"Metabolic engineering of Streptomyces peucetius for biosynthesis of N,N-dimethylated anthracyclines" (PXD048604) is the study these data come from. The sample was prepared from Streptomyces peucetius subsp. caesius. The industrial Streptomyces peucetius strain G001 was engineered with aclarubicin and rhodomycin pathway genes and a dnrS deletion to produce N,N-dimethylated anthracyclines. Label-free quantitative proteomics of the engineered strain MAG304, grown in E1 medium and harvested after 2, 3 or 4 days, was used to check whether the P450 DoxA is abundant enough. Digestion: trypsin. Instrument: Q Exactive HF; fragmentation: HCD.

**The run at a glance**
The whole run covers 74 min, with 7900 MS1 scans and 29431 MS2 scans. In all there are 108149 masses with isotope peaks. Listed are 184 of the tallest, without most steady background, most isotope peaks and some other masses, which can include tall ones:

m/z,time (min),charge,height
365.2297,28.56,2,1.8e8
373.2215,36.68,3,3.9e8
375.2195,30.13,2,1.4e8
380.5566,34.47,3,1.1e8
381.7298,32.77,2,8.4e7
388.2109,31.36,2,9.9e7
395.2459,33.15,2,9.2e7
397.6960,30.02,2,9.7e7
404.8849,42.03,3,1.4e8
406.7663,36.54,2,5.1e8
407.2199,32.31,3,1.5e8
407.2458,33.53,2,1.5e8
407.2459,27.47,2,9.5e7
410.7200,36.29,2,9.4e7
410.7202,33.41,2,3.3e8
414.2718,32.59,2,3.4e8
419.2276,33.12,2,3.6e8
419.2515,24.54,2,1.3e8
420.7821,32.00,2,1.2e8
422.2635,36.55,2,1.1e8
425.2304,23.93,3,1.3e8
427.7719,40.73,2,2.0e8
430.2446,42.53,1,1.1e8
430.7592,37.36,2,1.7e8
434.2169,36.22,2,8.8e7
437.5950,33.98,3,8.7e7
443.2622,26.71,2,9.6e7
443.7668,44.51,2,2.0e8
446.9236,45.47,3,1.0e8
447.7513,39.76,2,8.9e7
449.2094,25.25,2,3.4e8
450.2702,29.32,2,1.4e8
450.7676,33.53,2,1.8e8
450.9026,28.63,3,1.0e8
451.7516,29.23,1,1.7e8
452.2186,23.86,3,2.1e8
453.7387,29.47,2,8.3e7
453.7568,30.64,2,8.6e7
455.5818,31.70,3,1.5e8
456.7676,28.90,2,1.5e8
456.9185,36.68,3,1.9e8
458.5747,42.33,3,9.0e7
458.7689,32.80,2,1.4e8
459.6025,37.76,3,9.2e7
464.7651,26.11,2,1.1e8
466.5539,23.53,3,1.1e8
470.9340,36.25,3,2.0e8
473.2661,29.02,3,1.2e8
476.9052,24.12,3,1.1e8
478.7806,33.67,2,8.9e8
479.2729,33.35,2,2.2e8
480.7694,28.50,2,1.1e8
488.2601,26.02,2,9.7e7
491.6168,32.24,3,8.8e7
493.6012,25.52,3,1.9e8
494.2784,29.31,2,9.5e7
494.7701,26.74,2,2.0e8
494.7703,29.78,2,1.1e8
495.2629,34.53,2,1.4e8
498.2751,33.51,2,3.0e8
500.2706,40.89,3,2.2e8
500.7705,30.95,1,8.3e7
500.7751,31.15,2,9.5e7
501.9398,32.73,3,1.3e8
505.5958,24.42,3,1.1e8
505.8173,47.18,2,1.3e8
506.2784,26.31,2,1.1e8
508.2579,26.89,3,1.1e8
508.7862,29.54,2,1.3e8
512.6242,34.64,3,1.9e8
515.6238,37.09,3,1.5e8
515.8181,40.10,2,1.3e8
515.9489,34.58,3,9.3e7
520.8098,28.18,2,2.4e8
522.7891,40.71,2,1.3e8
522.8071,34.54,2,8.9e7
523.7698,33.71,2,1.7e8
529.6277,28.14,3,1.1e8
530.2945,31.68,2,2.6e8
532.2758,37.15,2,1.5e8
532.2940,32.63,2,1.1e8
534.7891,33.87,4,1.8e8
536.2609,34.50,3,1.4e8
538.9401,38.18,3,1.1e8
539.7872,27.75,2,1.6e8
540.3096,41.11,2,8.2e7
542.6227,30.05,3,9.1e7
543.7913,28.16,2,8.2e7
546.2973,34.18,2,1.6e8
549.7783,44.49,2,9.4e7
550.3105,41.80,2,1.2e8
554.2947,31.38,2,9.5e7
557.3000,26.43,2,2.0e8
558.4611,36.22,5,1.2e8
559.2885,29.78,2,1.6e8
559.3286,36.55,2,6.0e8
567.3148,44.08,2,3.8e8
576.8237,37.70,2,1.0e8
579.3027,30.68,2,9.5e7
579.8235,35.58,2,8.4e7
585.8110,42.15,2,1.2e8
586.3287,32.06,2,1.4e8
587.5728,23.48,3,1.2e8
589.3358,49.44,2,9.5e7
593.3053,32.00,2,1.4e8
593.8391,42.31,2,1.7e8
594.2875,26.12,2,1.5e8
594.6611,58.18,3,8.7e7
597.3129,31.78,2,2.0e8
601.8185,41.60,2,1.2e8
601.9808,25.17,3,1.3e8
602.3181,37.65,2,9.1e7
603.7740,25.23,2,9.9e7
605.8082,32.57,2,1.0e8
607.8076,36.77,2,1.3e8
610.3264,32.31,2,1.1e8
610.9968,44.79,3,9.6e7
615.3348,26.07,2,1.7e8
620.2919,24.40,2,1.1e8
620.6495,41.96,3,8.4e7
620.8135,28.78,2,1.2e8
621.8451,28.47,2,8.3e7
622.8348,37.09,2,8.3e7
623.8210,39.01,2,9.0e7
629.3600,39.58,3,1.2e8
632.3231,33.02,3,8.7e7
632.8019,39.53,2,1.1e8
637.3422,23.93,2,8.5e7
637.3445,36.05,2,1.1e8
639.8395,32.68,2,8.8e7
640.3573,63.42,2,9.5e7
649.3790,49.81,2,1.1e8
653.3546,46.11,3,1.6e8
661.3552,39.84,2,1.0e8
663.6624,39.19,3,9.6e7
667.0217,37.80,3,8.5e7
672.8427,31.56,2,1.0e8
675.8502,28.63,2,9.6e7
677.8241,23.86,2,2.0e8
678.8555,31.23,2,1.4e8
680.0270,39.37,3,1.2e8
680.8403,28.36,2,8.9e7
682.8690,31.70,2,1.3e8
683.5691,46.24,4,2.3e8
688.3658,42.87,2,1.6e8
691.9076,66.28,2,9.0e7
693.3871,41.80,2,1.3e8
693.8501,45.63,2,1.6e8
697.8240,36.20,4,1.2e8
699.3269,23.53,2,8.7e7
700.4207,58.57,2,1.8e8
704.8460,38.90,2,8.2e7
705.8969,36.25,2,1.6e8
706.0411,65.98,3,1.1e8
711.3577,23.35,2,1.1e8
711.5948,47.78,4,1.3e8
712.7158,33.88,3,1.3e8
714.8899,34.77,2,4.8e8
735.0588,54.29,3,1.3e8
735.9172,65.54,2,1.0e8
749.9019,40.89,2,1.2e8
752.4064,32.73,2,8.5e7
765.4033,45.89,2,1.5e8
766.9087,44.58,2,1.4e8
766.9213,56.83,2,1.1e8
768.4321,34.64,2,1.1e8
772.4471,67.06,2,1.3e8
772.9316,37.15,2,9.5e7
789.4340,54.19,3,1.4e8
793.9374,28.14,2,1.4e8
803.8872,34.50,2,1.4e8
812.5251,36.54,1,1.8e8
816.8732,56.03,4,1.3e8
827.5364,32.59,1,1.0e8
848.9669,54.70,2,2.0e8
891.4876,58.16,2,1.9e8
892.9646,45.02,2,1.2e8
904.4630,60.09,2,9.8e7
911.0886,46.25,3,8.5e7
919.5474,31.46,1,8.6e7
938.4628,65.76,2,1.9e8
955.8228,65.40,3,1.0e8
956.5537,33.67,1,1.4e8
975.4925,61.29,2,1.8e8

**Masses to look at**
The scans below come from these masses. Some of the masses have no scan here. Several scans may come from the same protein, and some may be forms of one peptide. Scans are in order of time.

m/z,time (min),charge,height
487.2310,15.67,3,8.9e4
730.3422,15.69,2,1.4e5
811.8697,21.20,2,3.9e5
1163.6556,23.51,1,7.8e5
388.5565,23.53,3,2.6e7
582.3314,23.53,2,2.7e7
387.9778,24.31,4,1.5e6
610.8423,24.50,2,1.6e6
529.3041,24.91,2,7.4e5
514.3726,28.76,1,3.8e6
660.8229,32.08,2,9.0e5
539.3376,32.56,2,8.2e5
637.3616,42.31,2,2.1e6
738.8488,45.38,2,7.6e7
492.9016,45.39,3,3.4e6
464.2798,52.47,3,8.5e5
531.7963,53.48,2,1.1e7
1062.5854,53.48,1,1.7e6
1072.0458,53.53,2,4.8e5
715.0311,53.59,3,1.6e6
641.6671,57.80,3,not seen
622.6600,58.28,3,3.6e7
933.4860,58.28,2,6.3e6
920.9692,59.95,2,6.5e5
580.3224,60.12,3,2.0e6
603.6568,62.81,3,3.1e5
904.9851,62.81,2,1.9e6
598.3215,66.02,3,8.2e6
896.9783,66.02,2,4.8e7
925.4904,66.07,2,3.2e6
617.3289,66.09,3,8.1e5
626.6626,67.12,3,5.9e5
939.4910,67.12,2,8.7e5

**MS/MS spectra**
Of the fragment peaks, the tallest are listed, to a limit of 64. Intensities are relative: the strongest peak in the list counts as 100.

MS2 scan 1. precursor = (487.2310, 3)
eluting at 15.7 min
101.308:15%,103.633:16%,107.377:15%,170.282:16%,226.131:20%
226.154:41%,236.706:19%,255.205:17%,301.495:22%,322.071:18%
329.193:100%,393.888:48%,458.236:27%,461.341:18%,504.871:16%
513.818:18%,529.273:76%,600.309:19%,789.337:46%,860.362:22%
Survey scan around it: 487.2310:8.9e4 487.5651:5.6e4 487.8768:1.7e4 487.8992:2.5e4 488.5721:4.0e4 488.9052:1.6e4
Peak labels: y3 +PGR (329.193), y4 +E (458.236), y5 +A (529.273), y6 +A (600.309), b8 (789.337)
First choice: KANSDSADAAAEPGR [0.90]
Source protein: DUF4191 domain-containing protein (OGH68_09685, A0ABY6I4H3)

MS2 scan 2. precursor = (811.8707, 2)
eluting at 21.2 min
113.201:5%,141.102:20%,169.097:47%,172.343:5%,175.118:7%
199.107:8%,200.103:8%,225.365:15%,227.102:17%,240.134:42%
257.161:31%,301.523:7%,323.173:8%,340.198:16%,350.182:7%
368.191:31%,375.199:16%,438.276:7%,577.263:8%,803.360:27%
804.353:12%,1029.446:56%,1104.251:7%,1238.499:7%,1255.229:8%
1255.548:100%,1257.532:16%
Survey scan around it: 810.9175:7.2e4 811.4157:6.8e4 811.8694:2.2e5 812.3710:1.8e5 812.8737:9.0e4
Peak labels: y1 +R (175.118), y3 +AE (375.199), y5 +SD (577.263), y7 +PE (803.360), y9 +PE (1029.446), y11 +PE (1255.548), b2 +PA (169.097), b3 +A (240.134), b4 +Q (368.191), y11-NH3 (1238.499), b4-H2O (350.182), a2 (141.102), a4 (340.198), PE-CO internal (199.107), AQ internal (200.103), PE internal (227.102)
First choice: PAAQPEPEPESDAER [0.99]

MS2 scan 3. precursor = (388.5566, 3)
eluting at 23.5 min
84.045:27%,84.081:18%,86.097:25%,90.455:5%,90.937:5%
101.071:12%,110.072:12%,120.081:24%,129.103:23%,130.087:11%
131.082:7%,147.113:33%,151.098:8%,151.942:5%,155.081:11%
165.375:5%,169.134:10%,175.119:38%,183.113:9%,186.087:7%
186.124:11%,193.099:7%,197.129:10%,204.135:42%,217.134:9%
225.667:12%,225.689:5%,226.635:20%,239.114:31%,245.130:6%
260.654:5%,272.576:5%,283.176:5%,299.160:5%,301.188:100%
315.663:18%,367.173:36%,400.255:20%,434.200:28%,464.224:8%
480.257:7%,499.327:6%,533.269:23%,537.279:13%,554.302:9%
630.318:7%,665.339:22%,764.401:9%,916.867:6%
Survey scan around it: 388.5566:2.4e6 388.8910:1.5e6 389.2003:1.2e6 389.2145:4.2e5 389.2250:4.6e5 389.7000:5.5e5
Peak labels: y1 +K (147.113), y2 +G (204.135), y3 +P (301.188), y3^2 (151.098), y4 +V (400.255), y5 +V (499.327), b2 +TH (239.114), b3 +Q (367.173), b4 +I (480.257), b5 +G (537.279), b6 +Q (665.339), b7 +V (764.401), y1-H2O (129.103), y1-NH3 (130.087), y2-H2O (186.124), y3-H2O (283.176), PG internal (155.081), VP-CO internal (169.134), GQ internal (186.087), VP internal (197.129), Imm-Q-NH3 (84.045), Imm-K-NH3 (84.081), Imm-L/I (86.097), Imm-Q (101.071), Imm-H (110.072)
First choice: THQIGQVVPGK [0.99]
Source protein: 30S ribosomal protein S1 (rpsA, A0ABY6I3I2)

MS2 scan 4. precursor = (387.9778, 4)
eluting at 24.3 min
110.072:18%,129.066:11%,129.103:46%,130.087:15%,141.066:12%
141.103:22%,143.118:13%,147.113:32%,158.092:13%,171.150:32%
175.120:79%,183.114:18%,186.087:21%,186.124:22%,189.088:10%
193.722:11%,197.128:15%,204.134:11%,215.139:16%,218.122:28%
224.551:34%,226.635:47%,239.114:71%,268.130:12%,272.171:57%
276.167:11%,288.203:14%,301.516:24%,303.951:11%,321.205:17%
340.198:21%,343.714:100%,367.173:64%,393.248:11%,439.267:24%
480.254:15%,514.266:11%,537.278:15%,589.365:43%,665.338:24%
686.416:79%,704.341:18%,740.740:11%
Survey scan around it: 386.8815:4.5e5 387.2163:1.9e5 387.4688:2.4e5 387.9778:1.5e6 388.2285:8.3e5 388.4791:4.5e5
Compared with scan 3, this peptide measures about 385.23 Da heavier. Recurring here: scan 3's b2, b3, b4, b5, b6 and y1. Shifted by that mass, divided by the ion's charge: scan 3's y2 to 589.365 (y5 here), y3 to 686.416 (y6 here), y3^2 to 343.714 (y6^2 here).
Peak labels: y1 +K (147.113), y5 (589.365), y5^3 (197.128), y6 +P (686.416), y6^2 (343.714), y7^2 +V (393.248), b2 +TH (239.114), b3 +Q (367.173), b4 +I (480.254), b5 +G (537.278), b6 +Q (665.338), y1-H2O (129.103), y1-NH3 (130.087), GQ-CO internal (158.092), GQ internal (186.087), PGK[Carbamidomethyl] internal (340.198), VPGK[Carbamidomethyl] internal (439.267), Imm-H (110.072)
First choice: THQIGQVVPGK[Carbamidomethyl]VTK [0.70]; alternatively something else [0.30]
Source protein: 30S ribosomal protein S1 (rpsA, A0ABY6I3I2), if the peptide is right

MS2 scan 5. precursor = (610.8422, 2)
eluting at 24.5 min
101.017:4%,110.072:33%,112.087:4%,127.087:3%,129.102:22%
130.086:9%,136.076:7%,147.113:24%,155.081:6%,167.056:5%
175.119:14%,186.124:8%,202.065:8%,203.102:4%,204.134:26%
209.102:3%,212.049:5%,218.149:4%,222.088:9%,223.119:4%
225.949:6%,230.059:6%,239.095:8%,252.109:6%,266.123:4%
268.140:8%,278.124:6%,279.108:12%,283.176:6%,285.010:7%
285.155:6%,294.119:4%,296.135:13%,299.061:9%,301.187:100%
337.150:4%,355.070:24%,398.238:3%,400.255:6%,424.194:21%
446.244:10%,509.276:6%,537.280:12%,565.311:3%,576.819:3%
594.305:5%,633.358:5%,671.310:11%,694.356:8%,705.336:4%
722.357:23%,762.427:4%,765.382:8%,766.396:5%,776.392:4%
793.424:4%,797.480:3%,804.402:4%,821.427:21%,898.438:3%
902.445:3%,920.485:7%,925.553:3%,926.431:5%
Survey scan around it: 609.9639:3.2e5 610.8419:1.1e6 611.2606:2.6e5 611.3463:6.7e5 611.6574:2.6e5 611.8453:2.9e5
Relative to scan 3, the neutral mass is about 57.02 Da heavier. Recurring here: that scan's y1, y2, y3 and y4. Moved by the same mass: that scan's b2 to 296.135, b3 to 424.194, b4 to 537.280, b5 to 594.305, b6 to 722.357.
Peak labels: y1 +K (147.113), y2 +G (204.134), y3 +P (301.187), y4 +V (400.255), y8 (797.480), y9 +Q (925.553), b2 +[Carbamidomethyl]-TH (296.135), b3 +Q (424.194), b4 +I (537.280), b5 +G (594.305), b6 +Q (722.357), b7 +V (821.427), b8 +V (920.485), b9^2 +P (509.276), y1-H2O (129.102), y1-NH3 (130.086), y2-H2O (186.124), y3-H2O (283.176), b2-H2O (278.124), b6-NH3 (705.336), b7-NH3 (804.402), a2 (268.140), PG-CO internal (127.087), PG internal (155.081), HQ internal (266.123), GQV internal (285.155), IGQV internal (398.238), Imm-H (110.072)
First choice: [Carbamidomethyl]-THQIGQVVPGK [0.55]; alternatively TH[Carbamidomethyl]QIGQVVPGK [0.20]; alternatively something else [0.25]
Localization is not certain.
Source protein: 30S ribosomal protein S1 (rpsA, A0ABY6I3I2), if the peptide is right

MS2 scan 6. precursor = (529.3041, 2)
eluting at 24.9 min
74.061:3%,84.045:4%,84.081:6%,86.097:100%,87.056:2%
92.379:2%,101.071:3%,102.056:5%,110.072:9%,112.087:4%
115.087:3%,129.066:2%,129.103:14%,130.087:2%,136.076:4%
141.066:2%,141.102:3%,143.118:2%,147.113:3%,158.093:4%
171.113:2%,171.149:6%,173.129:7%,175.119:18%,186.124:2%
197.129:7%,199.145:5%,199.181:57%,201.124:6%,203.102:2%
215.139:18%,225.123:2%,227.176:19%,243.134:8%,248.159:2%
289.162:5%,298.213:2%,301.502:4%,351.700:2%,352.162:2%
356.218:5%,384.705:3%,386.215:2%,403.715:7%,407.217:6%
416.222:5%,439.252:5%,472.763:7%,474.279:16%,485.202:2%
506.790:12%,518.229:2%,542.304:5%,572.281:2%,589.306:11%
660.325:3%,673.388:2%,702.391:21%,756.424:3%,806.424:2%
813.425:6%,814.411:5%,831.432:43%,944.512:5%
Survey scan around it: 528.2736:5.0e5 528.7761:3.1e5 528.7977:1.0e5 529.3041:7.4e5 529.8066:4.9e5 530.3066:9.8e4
Peak labels: y1 +R (175.119), y2 +N (289.162), y3 +K[Carbamidomethyl] (474.279), y4 +D (589.306), y5 +L (702.391), y5^2 (351.700), y6 +E (831.432), y6^2 (416.222), y7 +I (944.512), y7^2 (472.763), b2 +II (227.176), b3 +E (356.218), y1-NH3 (158.093), y4-NH3 (572.281), y6-H2O (813.425), y6-NH3 (814.411), y6-H2O^2 (407.217), a2 (199.181), IE-CO internal (215.139), IE-H2O internal (225.123), IE internal (243.134), Imm-E-H2O (84.045), Imm-L/I (86.097), Imm-N (87.056), Imm-E (102.056), Imm-R-NH3 (112.087)
First choice: IIELDK[Carbamidomethyl]NR [0.75]; alternatively something else [0.25]
Source protein: 30S ribosomal protein S1 (rpsA, A0ABY6I3I2), if the peptide is right

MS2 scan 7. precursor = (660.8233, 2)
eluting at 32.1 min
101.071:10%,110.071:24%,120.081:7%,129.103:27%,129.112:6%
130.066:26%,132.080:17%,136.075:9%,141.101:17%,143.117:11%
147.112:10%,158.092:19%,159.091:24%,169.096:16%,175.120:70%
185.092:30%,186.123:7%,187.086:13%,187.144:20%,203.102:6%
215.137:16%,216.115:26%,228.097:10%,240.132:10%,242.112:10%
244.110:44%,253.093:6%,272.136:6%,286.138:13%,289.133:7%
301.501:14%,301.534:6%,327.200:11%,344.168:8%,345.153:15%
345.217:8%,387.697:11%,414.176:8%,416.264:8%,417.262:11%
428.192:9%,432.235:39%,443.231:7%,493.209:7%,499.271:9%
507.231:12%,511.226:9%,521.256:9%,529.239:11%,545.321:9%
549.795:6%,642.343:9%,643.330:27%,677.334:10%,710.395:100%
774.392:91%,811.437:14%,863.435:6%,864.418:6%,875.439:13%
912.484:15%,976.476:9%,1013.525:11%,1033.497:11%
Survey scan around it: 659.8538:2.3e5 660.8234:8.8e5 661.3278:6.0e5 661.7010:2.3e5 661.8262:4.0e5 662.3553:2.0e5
Peak labels: y1 +R (175.120), y4 +AM[Oxidation]N (507.231), y6 +AV (677.334), y7 +P (774.392), y7^2 (387.697), y8 +T (875.439), y9 +T (976.476), b2 +GW (244.110), b3 +T (345.153), y1-NH3 (158.092), y2-NH3 (272.136), y4-CH4SO (443.231), y8-CH4SO (811.437), y9-CH4SO (912.484), y10-CH4SO (1013.525), b4-H2O (428.192), b5-H2O (529.239), a2 (216.115), Imm-R (129.112), Imm-W (159.091)
First choice: GWTTTPAVAM[Oxidation]NR [0.99]
Source protein: DUF4191 domain-containing protein (OGH68_09685, A0ABY6I4H3)

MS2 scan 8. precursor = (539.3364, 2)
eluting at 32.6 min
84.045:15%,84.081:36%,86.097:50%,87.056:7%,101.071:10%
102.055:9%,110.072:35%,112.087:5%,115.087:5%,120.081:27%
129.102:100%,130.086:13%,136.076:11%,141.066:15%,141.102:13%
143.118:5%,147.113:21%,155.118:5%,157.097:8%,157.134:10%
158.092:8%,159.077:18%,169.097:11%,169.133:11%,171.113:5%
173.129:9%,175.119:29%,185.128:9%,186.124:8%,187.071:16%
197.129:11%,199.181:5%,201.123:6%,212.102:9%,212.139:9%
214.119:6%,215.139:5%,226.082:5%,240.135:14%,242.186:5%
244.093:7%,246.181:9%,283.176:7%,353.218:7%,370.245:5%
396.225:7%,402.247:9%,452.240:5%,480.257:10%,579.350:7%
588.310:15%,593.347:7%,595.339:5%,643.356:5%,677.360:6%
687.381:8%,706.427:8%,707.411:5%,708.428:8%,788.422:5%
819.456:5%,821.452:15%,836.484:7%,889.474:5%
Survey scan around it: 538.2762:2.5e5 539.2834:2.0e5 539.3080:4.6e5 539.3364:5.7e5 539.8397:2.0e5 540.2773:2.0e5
Peak labels: y1 +K (147.113), y5 (595.339), y6 +I (708.428), y7 +Q (836.484), b2 +LK (242.186), b3 +Q (370.245), y1-H2O (129.102), y1-NH3 (130.086), y7-NH3 (819.456), b3-NH3 (353.218), Imm-Q-NH3 (84.045), Imm-K-NH3 (84.081), Imm-L/I (86.097), Imm-Q (101.071), Imm-Y (136.076)
First choice: LKQIALTYK [0.98]
Source protein: DUF4191 domain-containing protein (OGH68_09685, A0ABY6I4H3)

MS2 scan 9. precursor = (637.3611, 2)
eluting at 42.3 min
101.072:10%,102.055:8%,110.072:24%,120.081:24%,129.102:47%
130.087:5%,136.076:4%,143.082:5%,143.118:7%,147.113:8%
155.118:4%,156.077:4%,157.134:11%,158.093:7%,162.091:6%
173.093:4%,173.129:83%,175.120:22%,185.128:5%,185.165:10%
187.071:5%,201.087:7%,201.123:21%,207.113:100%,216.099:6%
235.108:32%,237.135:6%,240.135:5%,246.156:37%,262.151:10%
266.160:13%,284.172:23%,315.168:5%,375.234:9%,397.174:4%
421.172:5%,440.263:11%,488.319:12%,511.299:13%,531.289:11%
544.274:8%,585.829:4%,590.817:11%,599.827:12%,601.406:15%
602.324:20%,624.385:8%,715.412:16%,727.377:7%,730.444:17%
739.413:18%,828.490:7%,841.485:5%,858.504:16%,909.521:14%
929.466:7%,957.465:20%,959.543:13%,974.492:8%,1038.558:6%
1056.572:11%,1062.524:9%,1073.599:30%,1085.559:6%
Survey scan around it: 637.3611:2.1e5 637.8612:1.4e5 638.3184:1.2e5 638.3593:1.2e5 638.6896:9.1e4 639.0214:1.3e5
Peak labels: y1 +R (175.120), y2 +S (262.151), y3 +L (375.234), y4 +L (488.319), y5 +L (601.406), y6 +E (730.444), y7 +Q (858.504), y8 +T (959.543), y9 +N (1073.599), b2 +TV (201.123), b3 +N (315.168), b5 +TQ (544.274), y1-NH3 (158.093), y7-NH3 (841.485), y9-NH3 (1056.572), a2 (173.129), Imm-Q (101.072), Imm-E (102.055)
First choice: TVNTQELLLSR [0.99]
Likely also present: ALGRAEETEKLIAGIDAR, 3+, precursor 638.36. Ions: b2 (185.128), y2 (246.156), y5 (531.289), y6 (602.324), y7 (715.412), b7 (727.377), y8 (828.490), b9 (957.465), b10 (1085.559)

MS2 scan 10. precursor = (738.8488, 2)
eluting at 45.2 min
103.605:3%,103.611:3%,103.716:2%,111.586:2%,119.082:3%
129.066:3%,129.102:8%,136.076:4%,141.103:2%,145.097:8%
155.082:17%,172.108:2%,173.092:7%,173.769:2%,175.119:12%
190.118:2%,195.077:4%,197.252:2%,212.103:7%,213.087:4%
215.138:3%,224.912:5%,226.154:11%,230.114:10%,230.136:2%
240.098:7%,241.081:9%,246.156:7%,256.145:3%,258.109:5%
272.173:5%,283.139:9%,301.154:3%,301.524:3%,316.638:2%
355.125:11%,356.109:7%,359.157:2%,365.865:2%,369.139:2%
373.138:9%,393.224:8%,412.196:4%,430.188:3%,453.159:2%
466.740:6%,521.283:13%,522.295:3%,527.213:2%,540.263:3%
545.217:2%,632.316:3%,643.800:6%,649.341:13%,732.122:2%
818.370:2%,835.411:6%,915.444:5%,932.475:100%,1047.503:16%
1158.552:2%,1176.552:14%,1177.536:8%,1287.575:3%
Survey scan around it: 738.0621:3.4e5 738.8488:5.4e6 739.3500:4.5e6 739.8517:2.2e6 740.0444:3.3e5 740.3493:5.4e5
Peak labels: y1 +R (175.119), y2 +A (246.156), y3 +F (393.224), y4 +Q (521.283), y5 +Q (649.341), y6 +W (835.411), y7 +P (932.475), y7^2 (466.740), y8 +D (1047.503), y9 +E (1176.552), b2 +AT (173.092), b3 +Q (301.154), b4 +E (430.188), b5 +D (545.217), y5-NH3 (632.316), y7-NH3 (915.444), y10-NH3 (1287.575), y10-H2O^2 (643.800), b2-H2O (155.082), b3-H2O (283.139), b5-H2O (527.213), a2 (145.097), TQ-H2O internal (212.103), DP internal (213.087), TQ internal (230.114), QE-H2O internal (240.098), QE internal (258.109), QED-H2O internal (355.125), TQE internal (359.157), QED internal (373.138), PWQ internal (412.196)
First choice: ATQEDPWQQFAR [0.99]
Source protein: 30S ribosomal protein S1 (rpsA, A0ABY6I3I2)

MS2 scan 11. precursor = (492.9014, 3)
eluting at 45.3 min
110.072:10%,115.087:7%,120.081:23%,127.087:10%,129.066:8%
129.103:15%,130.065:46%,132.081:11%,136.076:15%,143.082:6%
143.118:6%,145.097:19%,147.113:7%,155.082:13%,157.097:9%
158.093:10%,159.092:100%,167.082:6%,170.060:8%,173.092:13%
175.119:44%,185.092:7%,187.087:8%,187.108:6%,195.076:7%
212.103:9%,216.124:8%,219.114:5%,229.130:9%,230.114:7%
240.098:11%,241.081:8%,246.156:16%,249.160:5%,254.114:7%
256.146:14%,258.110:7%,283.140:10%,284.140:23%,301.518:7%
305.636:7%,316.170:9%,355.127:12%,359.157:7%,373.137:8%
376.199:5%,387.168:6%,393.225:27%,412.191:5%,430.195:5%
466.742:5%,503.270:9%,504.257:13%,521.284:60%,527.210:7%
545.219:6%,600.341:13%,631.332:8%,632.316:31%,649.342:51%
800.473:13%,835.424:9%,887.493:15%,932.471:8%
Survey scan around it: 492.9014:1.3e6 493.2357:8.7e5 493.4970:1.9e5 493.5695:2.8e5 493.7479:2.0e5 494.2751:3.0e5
Same neutral mass as scan 10, in a different charge state and at about the same time. The peaks in common include scan 10's y1, y2, y3, y4, y5, y6, y7 and y7^2.
Peak labels: y1 +R (175.119), y2 +A (246.156), y3 +F (393.225), y4 +Q (521.284), y5 +Q (649.342), y6 +W (835.424), y7 +P (932.471), y7^2 (466.742), b2 +AT (173.092), b4 +QE (430.195), b5 +D (545.219), y1-NH3 (158.093), y2-NH3 (229.130), y3-NH3 (376.199), y4-H2O (503.270), y4-NH3 (504.257), y5-NH3 (632.316), b2-H2O (155.082), b3-H2O (283.140), b5-H2O (527.210), a2 (145.097), TQ-H2O internal (212.103), FA internal (219.114), TQ internal (230.114), QE-H2O internal (240.098), PW-CO internal (256.146), QE internal (258.110), PW internal (284.140), QED-H2O internal (355.127), TQE internal (359.157), QED internal (373.137), Imm-F (120.081), Imm-W (159.092)
First choice: ATQEDPWQQFAR [0.99]
Source protein: 30S ribosomal protein S1 (rpsA, A0ABY6I3I2)

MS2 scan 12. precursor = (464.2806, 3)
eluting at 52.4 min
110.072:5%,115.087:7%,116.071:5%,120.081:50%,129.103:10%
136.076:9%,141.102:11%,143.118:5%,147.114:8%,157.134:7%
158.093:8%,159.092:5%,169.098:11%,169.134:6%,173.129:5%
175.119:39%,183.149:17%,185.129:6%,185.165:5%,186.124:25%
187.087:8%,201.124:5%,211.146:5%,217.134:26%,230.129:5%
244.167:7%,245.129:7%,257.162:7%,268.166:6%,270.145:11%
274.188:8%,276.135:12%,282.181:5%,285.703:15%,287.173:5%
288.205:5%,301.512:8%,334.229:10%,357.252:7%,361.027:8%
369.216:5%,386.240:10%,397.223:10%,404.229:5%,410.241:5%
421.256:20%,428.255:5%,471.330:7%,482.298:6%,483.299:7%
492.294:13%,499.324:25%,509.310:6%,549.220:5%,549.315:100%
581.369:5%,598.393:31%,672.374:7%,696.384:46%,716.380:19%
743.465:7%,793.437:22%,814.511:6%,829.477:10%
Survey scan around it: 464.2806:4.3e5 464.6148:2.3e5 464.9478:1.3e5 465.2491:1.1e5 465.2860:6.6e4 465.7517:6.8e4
Peak labels: y1 +R (175.119), y2 +V (274.188), y3 +F (421.256), y4 +A (492.294), y5 +G (549.315), y6 +F (696.384), y7 +P (793.437), y7^2 (397.223), b2 +VT (201.124), b3 +K[Carbamidomethyl] (386.240), b4 +L (499.324), b5 +V (598.393), y1-NH3 (158.093), y2-NH3 (257.162), y3-NH3 (404.229), b3-NH3 (369.216), b4-NH3 (482.298), b5-NH3 (581.369), a2 (173.129), a4 (471.330), PF-CO internal (217.134), PF internal (245.129), FGA internal (276.135), TK[Carbamidomethyl] internal (287.173), Imm-F (120.081)
First choice: VTK[Carbamidomethyl]LVPFGAFVR [0.45]; alternatively [Carbamidomethyl]-VTKLVPFGAFVR [0.40]
Localization is not certain.
Source protein: 30S ribosomal protein S1 (rpsA, A0ABY6I3I2)

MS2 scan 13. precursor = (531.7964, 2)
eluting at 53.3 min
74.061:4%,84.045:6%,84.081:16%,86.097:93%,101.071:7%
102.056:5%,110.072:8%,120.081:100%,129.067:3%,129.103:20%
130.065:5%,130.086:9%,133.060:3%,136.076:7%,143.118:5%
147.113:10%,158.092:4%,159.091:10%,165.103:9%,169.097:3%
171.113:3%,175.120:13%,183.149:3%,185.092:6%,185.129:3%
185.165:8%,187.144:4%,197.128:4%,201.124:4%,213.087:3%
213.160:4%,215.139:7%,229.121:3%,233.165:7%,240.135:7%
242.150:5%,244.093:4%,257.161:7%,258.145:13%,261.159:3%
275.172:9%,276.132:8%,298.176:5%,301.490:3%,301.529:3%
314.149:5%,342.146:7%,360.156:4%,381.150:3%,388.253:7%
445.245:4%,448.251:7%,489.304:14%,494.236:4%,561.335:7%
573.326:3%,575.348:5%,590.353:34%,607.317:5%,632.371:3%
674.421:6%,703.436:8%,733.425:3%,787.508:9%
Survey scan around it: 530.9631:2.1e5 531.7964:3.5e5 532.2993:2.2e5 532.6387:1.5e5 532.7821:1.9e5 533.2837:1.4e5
Peak labels: y1 +K (147.113), y2 +Q (275.172), y3 +L (388.253), y4 +T (489.304), y5 +T (590.353), y6 +L (703.436), b2 +[Gln->pyro-Glu]-QT (213.087), b3 +F (360.156), y1-H2O (129.103), y1-NH3 (130.086), y2-H2O (257.161), y2-NH3 (258.145), y5-NH3 (573.326), b3-H2O (342.146), a1 (84.045), a2 (185.092), LT-CO internal (187.144), LT-H2O internal (197.128), LT internal (215.139), FL-CO internal (233.165), LQ internal (242.150), FL internal (261.159), Imm-T (74.061), Imm-K-NH3 (84.081), Imm-L/I (86.097), Imm-Q (101.071), Imm-F (120.081)
First choice: [Gln->pyro-Glu]-QTFLTTLQK [0.99]
Source protein: 30S ribosomal protein S1 (rpsA, A0ABY6I3I2)

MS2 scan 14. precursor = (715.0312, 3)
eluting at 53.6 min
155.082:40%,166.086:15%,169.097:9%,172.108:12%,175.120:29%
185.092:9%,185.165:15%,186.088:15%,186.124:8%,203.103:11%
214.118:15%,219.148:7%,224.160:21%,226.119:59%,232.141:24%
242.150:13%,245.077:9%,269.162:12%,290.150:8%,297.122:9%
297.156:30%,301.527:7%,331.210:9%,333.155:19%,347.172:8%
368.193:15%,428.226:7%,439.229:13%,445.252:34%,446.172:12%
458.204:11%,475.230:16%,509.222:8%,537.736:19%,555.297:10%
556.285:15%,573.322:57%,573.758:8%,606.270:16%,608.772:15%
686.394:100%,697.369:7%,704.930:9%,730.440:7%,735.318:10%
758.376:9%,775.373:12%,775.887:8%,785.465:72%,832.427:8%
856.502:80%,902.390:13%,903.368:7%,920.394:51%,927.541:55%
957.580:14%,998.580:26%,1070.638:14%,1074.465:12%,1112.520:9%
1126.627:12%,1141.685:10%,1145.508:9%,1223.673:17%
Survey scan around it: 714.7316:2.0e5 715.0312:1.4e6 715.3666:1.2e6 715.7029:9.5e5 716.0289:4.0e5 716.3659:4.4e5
Peak labels: y1 +R (175.120), y2 +G (232.141), y3 +V (331.210), y4 +N (445.252), y6 +LQ (686.394), y7 +V (785.465), y8 +A (856.502), y9 +A (927.541), y10 +A (998.580), y12 +GA (1126.627), y13 +P (1223.673), b3 +AAF (290.150), b4 +G (347.172), b5 +Q (475.230), b6 +M (606.270), b7 +E (735.318), b9 +GQ (920.394), b11 +PG (1074.465), b12 +A (1145.508), y4-NH3 (428.226), y5-NH3 (556.285), b5-NH3 (458.204), b9-H2O (902.390), b9-NH3 (903.368), PG internal (155.082), GQ internal (186.088), NV-CO internal (186.124), NV internal (214.118), QP internal (226.119), LQ internal (242.150), PGAA internal (297.156), FGQ internal (333.155), PGAAA internal (368.193), PGAAAA internal (439.229), GQME internal (446.172)
First choice: AAFGQMEGQPGAAAAVLQNVGR [0.99]
Source protein: DUF4191 domain-containing protein (OGH68_09685, A0ABY6I4H3)

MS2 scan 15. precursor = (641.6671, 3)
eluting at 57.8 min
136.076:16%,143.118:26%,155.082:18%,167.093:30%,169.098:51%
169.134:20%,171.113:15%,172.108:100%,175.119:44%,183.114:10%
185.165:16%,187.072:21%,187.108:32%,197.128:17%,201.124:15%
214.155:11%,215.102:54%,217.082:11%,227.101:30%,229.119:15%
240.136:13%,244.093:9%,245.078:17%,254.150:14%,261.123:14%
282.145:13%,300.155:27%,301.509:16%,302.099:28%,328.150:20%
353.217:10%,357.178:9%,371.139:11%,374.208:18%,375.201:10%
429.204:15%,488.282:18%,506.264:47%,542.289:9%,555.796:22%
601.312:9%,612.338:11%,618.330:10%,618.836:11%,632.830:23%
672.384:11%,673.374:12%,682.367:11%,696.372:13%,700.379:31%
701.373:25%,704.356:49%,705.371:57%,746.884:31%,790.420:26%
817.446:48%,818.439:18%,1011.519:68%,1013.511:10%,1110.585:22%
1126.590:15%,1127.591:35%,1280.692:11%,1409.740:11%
Peak labels: y1 +R (175.119), y3 +AE (375.201), y4 +L (488.282), y6 +SE (704.356), y7 +I (817.446), y8 +H[Carbamidomethyl] (1011.519), y8^2 (506.264), y9 +V (1110.585), y9^2 (555.796), y10^2 +L (612.338), y11 +G (1280.692), y12 +E (1409.740), y12^2 (705.371), y14^2 +GI (790.420), b2 +VD (215.102), y5-H2O^2 (300.155), y12-H2O^2 (696.372), b11-H2O^2 (601.312), a2 (187.108), DEG internal (302.099), GIEG internal (357.178)
First choice: VDEGIEGLVH[Carbamidomethyl]ISELAER [0.90]
Source protein: 30S ribosomal protein S1 (rpsA, A0ABY6I3I2)

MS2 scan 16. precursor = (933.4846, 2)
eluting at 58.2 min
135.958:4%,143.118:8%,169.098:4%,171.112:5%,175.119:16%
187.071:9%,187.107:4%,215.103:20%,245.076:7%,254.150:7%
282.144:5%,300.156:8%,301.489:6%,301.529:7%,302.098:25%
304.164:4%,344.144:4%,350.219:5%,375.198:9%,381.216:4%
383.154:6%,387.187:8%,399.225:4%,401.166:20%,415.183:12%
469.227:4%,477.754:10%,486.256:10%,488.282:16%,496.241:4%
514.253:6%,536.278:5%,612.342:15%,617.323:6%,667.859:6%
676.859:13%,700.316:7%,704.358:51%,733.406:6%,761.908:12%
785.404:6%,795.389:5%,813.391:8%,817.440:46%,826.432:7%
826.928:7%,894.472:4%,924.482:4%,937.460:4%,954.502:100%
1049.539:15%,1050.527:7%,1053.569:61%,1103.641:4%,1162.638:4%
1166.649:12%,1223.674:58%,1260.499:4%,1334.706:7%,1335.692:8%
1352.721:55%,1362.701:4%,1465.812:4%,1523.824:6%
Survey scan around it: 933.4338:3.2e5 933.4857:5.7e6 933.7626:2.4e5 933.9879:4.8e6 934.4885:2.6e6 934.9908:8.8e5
Against scan 15, this peptide measures about 57.02 Da lighter. The peaks in common include scan 15's b2, y1, y3, y4, y6 and y7. Moved by the same mass, divided by the ion's charge: scan 15's y8 to 954.502, y8^2 to 477.754, y9 to 1053.569, y11 to 1223.674, y12 to 1352.721.
Peak labels: y1 +R (175.119), y2 +E (304.164), y3 +A (375.198), y4 +L (488.282), y5 +E (617.323), y6 +S (704.358), y7 +I (817.440), y8 +H (954.502), y8^2 (477.754), y9 +V (1053.569), y10 +L (1166.649), y11 +G (1223.674), y11^2 (612.342), y12 +E (1352.721), y12^2 (676.859), y13 +I (1465.812), y13^2 (733.406), y14^2 +G (761.908), y15^2 +E (826.432), b2 +VD (215.103), b3 +E (344.144), b4 +G (401.166), b5 +I (514.253), b7 +EG (700.316), b8 +L (813.391), b10 +VH (1049.539), y8-NH3 (937.460), y12-H2O (1334.706), y12-NH3 (1335.692), y12-H2O^2 (667.859), b4-H2O (383.154), b5-H2O (496.241), b8-H2O (795.389), b9-H2O (894.472), a2 (187.107), a5 (486.256), a8 (785.404), parent-H2O^2 (924.482), GI-CO internal (143.118), GI internal (171.112), EG internal (187.071), DE internal (245.076), EGI-H2O internal (282.144), EGI internal (300.156), DEG internal (302.098), LVH internal (350.219), EGLV internal (399.225), DEGI internal (415.183), y15^2 M+1 (826.928)
First choice: VDEGIEGLVHISELAER [0.99]
Source protein: 30S ribosomal protein S1 (rpsA, A0ABY6I3I2)

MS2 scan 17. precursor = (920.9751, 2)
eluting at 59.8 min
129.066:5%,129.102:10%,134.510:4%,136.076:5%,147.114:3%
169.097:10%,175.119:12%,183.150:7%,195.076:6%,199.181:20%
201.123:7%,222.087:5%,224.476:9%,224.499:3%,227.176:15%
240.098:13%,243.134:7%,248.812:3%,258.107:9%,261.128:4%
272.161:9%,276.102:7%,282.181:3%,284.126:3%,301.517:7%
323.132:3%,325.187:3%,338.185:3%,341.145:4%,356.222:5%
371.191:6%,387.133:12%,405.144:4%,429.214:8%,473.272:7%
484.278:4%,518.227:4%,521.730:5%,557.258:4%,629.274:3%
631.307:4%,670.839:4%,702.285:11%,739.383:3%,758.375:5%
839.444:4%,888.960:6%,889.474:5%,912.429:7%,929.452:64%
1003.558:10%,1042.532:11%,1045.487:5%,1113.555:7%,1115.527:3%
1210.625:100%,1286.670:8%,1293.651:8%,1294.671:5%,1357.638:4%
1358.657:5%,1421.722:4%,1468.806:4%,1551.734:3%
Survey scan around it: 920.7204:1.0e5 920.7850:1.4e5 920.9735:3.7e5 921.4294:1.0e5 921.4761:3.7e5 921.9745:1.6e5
Peak labels: y1 +R (175.119), y2 +Y (338.185), y6 (929.452), y7 +I (1042.532), y8 +A (1113.555), y9 +P (1210.625), y10 +M[Oxidation] (1357.638), b2 +LL (227.176), b3 +E (356.222), b4 +Q (484.278), b5 +M[Oxidation] (631.307), y4-NH3 (702.285), y6-NH3 (912.429), y11-CH4SO (1421.722), a2 (199.181), PA internal (169.097), EQ-H2O internal (240.098), LE internal (243.134), EQ internal (258.107), QM[Oxidation] internal (276.102), PAI internal (282.181), LEQ internal (371.191), EQM[Oxidation]-H2O internal (387.133), EQM[Oxidation] internal (405.144), PLW[Dioxidation] internal (429.214), LEQM[Oxidation] internal (518.227), Imm-Y (136.076)
First choice: LLEQM[Oxidation]PAIPLW[Dioxidation]YYR [0.85]; alternatively something else [0.15]

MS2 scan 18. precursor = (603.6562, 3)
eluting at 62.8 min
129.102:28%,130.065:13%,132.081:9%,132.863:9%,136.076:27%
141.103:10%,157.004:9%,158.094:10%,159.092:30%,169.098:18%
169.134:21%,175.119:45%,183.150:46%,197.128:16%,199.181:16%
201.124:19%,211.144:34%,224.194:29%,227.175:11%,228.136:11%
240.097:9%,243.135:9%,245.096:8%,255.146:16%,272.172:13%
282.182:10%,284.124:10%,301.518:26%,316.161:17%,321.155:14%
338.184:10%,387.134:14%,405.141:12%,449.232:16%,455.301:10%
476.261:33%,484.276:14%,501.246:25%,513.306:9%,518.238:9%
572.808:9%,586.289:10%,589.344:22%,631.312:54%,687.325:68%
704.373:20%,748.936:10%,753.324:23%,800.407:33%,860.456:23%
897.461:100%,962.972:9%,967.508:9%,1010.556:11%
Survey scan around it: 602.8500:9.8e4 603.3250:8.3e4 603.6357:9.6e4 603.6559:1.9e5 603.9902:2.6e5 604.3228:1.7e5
Relative to scan 17, this peptide measures about 31.99 Da lighter. Recurring here: scan 17's b2, b4, b5, y1 and y2. Moved by the same mass: that scan's y6 to 897.461, y7 to 1010.556.
Peak labels: y1 +R (175.119), y2 +Y (338.184), y3 +Y (501.246), y4 +W (687.325), y5 +L (800.407), y6 +P (897.461), y6^2 (449.232), y7 +I (1010.556), b2 +LL (227.175), b4 +EQ (484.276), b5 +M[Oxidation] (631.312), y1-NH3 (158.094), y2-NH3 (321.155), a2 (199.181), PA-CO internal (141.103), PA internal (169.098), IP-CO internal (183.150), IP internal (211.144), LE internal (243.135), M[Oxidation]P internal (245.096), PAI internal (282.182), EQM[Oxidation]-H2O internal (387.134), EQM[Oxidation] internal (405.141), Imm-Y (136.076), Imm-W (159.092)
First choice: LLEQM[Oxidation]PAIPLWYYR [0.99]
Likely also present: WPDPADAPVGVDLGFPR, 3+, precursor 603.64. Ions: y2 (272.172), y4 (476.261), y5 (589.344), y6 (704.373), b7 (753.324)

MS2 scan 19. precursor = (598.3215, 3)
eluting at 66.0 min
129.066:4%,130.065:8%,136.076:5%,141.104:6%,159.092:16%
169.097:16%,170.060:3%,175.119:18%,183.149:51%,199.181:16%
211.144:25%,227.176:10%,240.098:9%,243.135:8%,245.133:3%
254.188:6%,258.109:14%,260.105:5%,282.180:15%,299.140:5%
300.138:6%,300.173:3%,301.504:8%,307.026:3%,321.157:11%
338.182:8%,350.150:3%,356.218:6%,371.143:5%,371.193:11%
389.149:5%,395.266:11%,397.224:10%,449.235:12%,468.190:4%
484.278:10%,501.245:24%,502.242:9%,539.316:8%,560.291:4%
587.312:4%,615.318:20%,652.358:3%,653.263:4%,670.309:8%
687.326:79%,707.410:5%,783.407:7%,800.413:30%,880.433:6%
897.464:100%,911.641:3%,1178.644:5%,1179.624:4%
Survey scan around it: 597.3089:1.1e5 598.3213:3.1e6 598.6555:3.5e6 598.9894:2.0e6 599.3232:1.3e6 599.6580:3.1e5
Relative to scan 18, this peptide measures about 16.00 Da lighter. Shared peaks include scan 18's b4, y1, y2, y3, y4, y5, y6 and y6^2. Moved by the same mass: that scan's b5 to 615.318.
Peak labels: y1 +R (175.119), y2 +Y (338.182), y3 +Y (501.245), y4 +W (687.326), y5 +L (800.413), y6 +P (897.464), y6^2 (449.235), y9 +PAI (1178.644), b2 +LL (227.176), b3 +E (356.218), b4 +Q (484.278), b5 +M (615.318), b7 +PA (783.407), y2-NH3 (321.157), y6-NH3 (880.433), a2 (199.181), PA-CO internal (141.104), PA internal (169.097), IP-CO internal (183.149), IP internal (211.144), EQ-H2O internal (240.098), LE internal (243.135), EQ internal (258.109), QM internal (260.105), PAI internal (282.180), MPA internal (300.138), LW internal (300.173), WY internal (350.150), LEQ internal (371.193), EQM internal (389.149), AIPL internal (395.266), PLW internal (397.224), PLWY internal (560.291), Imm-Y (136.076), Imm-W (159.092)
First choice: LLEQMPAIPLWYYR [0.99]

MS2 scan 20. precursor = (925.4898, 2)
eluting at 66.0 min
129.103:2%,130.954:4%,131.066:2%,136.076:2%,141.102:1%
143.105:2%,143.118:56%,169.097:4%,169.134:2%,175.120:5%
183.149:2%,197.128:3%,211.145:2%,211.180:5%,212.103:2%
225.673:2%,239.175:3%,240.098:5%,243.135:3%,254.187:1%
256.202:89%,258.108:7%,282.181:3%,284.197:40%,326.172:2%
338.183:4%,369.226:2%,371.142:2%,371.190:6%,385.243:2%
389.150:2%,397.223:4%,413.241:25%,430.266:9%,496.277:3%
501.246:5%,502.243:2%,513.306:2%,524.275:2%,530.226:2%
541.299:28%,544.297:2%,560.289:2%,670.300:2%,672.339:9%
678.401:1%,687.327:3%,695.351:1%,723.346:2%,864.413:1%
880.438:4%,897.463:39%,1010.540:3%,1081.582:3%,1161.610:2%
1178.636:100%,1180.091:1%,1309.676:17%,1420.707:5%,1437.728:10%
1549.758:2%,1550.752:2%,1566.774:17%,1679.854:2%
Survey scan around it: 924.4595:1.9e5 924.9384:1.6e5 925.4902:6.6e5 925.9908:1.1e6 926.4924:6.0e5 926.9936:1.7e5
Compared with scan 19, this peptide measures about 57.02 Da heavier. Shared peaks include that scan's y1, y2, y3, y4, y6 and y9. Moved by the same mass: scan 19's b2 to 284.197, b3 to 413.241, b4 to 541.299, b5 to 672.339.
Peak labels: y1 +R (175.120), y2 +Y (338.183), y3 +Y (501.246), y4 +W (687.327), y6 +PL (897.463), y7 +I (1010.540), y8 +A (1081.582), y9 +P (1178.636), y10 +M (1309.676), y11 +Q (1437.728), y12 +E (1566.774), y13 +L (1679.854), b2 +[Carbamidomethyl]-LL (284.197), b3 +E (413.241), b4 +Q (541.299), b5 +M (672.339), y4-NH3 (670.300), y6-NH3 (880.438), y9-NH3 (1161.610), y11-NH3 (1420.707), y12-NH3 (1549.758), b4-NH3 (524.275), a1 (143.118), a2 (256.202), a3 (385.243), a4 (513.306), PA-CO internal (141.102), PA internal (169.097), IP-CO internal (183.149), IP internal (211.145), EQ-H2O internal (240.098), LE internal (243.135), EQ internal (258.108), PAI internal (282.181), LEQ internal (371.190), EQM internal (389.150), PLW internal (397.223), PLWY internal (560.289), PAIPLW internal (678.401), PLWYY internal (723.346), Imm-Y (136.076), y12-NH3 M+1 (1550.752)
First choice: [Carbamidomethyl]-LLEQMPAIPLWYYR [0.85]; alternatively something else [0.15]

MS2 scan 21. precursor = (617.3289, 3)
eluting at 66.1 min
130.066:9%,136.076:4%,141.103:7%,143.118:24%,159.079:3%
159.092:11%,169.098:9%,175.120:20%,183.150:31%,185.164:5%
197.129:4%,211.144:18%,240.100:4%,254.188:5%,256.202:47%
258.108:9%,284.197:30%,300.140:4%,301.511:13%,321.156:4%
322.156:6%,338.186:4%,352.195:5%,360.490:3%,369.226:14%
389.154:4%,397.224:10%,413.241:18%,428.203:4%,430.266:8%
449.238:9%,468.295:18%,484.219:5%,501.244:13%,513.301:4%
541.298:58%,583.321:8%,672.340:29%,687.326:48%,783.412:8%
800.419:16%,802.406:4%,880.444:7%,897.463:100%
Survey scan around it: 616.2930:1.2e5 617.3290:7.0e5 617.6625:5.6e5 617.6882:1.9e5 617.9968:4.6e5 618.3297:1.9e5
The same neutral mass as scan 20, at another charge and at about the same time. Shared peaks include that scan's b3, b4, b5, y1, y2, y3, y4 and y6.
Peak labels: y1 +R (175.120), y2 +Y (338.186), y3 +Y (501.244), y4 +W (687.326), y5 +L (800.419), y6 +P (897.463), y6^2 (449.238), b2 +[Carbamidomethyl]-LL (284.197), b3 +E (413.241), b4 +Q (541.298), b5 +M (672.340), y2-NH3 (321.156), y3-NH3 (484.219), y6-NH3 (880.444), a1 (143.118), a2 (256.202), a4 (513.301), PA-CO internal (141.103), PA internal (169.098), IP-CO internal (183.150), IP internal (211.144), EQ-H2O internal (240.100), EQ internal (258.108), MPA internal (300.140), PLW internal (397.224), Imm-Y (136.076), Imm-W (159.092)
First choice: [Carbamidomethyl]-LLEQMPAIPLWYYR [0.75]; alternatively something else [0.25]

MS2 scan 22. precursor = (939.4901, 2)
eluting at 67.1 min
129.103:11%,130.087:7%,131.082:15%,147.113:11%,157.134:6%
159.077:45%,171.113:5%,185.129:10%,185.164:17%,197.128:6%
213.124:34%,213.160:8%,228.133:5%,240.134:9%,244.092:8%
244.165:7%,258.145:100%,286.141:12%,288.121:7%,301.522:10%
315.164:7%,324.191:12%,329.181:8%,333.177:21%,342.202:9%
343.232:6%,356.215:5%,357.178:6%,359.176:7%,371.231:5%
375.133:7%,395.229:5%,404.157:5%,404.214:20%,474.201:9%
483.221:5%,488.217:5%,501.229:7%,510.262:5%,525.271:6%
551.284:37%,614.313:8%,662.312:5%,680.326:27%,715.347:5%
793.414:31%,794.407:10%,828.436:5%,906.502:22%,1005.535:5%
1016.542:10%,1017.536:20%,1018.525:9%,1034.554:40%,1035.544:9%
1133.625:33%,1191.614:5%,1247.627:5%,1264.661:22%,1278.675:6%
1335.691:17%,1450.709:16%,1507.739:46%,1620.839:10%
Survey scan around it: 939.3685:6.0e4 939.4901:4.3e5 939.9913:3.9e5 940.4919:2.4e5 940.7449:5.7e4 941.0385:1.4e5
Peak labels: y1 +K (147.113), y3 +GE (333.177), y4 +A (404.214), y5 +F (551.284), y6 +E (680.326), y7 +L (793.414), y8 +I (906.502), y9 +Q (1034.554), y10 +V (1133.625), y11 +M (1264.661), y12 +A (1335.691), y13 +D (1450.709), y14 +G (1507.739), y15 +I (1620.839), b2 +SA (159.077), b3 +V (258.145), b4 +I (371.231), b7 +GDA (614.313), y1-H2O (129.103), y1-NH3 (130.087), y3-H2O (315.164), y6-H2O (662.312), y9-H2O (1016.542), y9-NH3 (1017.536), y11-NH3 (1247.627), b3-H2O (240.134), b6-H2O (525.271), a2 (131.082), a4 (343.232), AV internal (171.113), VI-CO internal (185.164), VI internal (213.160), VQ internal (228.133), GDA internal (244.092), IGD internal (286.141), IGDA internal (357.178), MVQ internal (359.176), GDAM internal (375.133)
First choice: SAVIGDAMVQILEFAGEK [0.99]

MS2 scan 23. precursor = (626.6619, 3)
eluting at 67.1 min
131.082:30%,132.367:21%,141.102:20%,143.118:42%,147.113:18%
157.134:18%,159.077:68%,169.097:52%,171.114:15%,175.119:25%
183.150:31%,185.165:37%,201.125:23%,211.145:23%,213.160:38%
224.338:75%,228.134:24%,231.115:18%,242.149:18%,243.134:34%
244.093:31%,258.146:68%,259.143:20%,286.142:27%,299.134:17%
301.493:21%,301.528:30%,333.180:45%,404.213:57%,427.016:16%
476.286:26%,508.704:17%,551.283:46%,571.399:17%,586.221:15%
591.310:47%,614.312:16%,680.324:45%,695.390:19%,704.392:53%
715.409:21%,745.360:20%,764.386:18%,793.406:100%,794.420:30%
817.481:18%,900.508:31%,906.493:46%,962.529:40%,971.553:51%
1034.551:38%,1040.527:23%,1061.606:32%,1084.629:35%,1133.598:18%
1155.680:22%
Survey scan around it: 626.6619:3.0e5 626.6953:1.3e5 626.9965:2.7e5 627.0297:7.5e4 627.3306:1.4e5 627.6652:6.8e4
The same neutral mass as scan 22, at another charge and at about the same time. Recurring here: that scan's y1, y3, y4, y5, y6, y7, y8 and y9.
Peak labels: y1 +K (147.113), y3 +GE (333.180), y4 +A (404.213), y5 +F (551.283), y6 +E (680.324), y7 +L (793.406), y8 +I (906.493), y9 +Q (1034.551), b2 +SA (159.077), b3 +V (258.146), b7 (614.312), b8 +M (745.360), a2 (131.082), GDA internal (244.093), IGD internal (286.142)
First choice: SAVIGDAMVQILEFAGEK [0.99]

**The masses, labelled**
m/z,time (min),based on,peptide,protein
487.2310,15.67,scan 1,KANSDSADAAAEPGR,DUF4191 domain-containing protein (A0ABY6I4H3)
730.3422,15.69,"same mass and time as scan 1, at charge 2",KANSDSADAAAEPGR,DUF4191 domain-containing protein (A0ABY6I4H3)
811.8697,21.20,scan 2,PAAQPEPEPESDAER,-
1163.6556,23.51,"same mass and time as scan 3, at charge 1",THQIGQVVPGK,rpsA
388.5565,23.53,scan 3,THQIGQVVPGK,rpsA
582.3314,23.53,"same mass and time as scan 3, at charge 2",THQIGQVVPGK,rpsA
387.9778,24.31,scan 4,THQIGQVVPGK[Carbamidomethyl]VTK (uncertain),"rpsA, if the peptide is right"
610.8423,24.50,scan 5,[Carbamidomethyl]-THQIGQVVPGK (uncertain),"rpsA, if the peptide is right"
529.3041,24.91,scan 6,IIELDK[Carbamidomethyl]NR (uncertain),"rpsA, if the peptide is right"
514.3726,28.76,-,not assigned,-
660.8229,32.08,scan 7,GWTTTPAVAM[Oxidation]NR,DUF4191 domain-containing protein (A0ABY6I4H3)
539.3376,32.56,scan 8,LKQIALTYK,DUF4191 domain-containing protein (A0ABY6I4H3)
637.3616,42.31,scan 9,TVNTQELLLSR,-
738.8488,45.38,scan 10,ATQEDPWQQFAR,rpsA
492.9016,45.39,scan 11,ATQEDPWQQFAR,rpsA
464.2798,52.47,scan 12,VTK[Carbamidomethyl]LVPFGAFVR (site uncertain),rpsA
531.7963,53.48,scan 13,[Gln->pyro-Glu]-QTFLTTLQK,rpsA
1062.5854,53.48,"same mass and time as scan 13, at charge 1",[Gln->pyro-Glu]-QTFLTTLQK,rpsA
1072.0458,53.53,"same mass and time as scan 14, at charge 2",AAFGQMEGQPGAAAAVLQNVGR,DUF4191 domain-containing protein (A0ABY6I4H3)
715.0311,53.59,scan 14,AAFGQMEGQPGAAAAVLQNVGR,DUF4191 domain-containing protein (A0ABY6I4H3)
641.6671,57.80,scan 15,VDEGIEGLVH[Carbamidomethyl]ISELAER,rpsA
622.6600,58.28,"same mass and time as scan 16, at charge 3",VDEGIEGLVHISELAER,rpsA
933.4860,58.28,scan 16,VDEGIEGLVHISELAER,rpsA
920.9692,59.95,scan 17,LLEQM[Oxidation]PAIPLW[Dioxidation]YYR,-
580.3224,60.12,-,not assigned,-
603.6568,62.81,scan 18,LLEQM[Oxidation]PAIPLWYYR,-
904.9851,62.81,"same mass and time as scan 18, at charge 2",LLEQM[Oxidation]PAIPLWYYR,-
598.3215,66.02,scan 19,LLEQMPAIPLWYYR,-
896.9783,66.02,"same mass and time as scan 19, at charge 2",LLEQMPAIPLWYYR,-
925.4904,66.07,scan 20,[Carbamidomethyl]-LLEQMPAIPLWYYR,-
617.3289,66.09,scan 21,[Carbamidomethyl]-LLEQMPAIPLWYYR (uncertain),-
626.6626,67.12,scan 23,SAVIGDAMVQILEFAGEK,-
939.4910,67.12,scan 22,SAVIGDAMVQILEFAGEK,-

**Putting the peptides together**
- Scans 1, 7, 8 and 14: 4 peptides of DUF4191 domain-containing protein (OGH68_09685, A0ABY6I4H3). These scans cover residues 4-27 and 87-120 of its 235 residues.
- Scans 3, 10, 11, 12, 13, 15 and 16: 5 peptides of 30S ribosomal protein S1 (rpsA, A0ABY6I3I2). These scans cover residues 203-211 and 281-332 of its 500 residues. Scans 4, 5 and 6 may belong here too.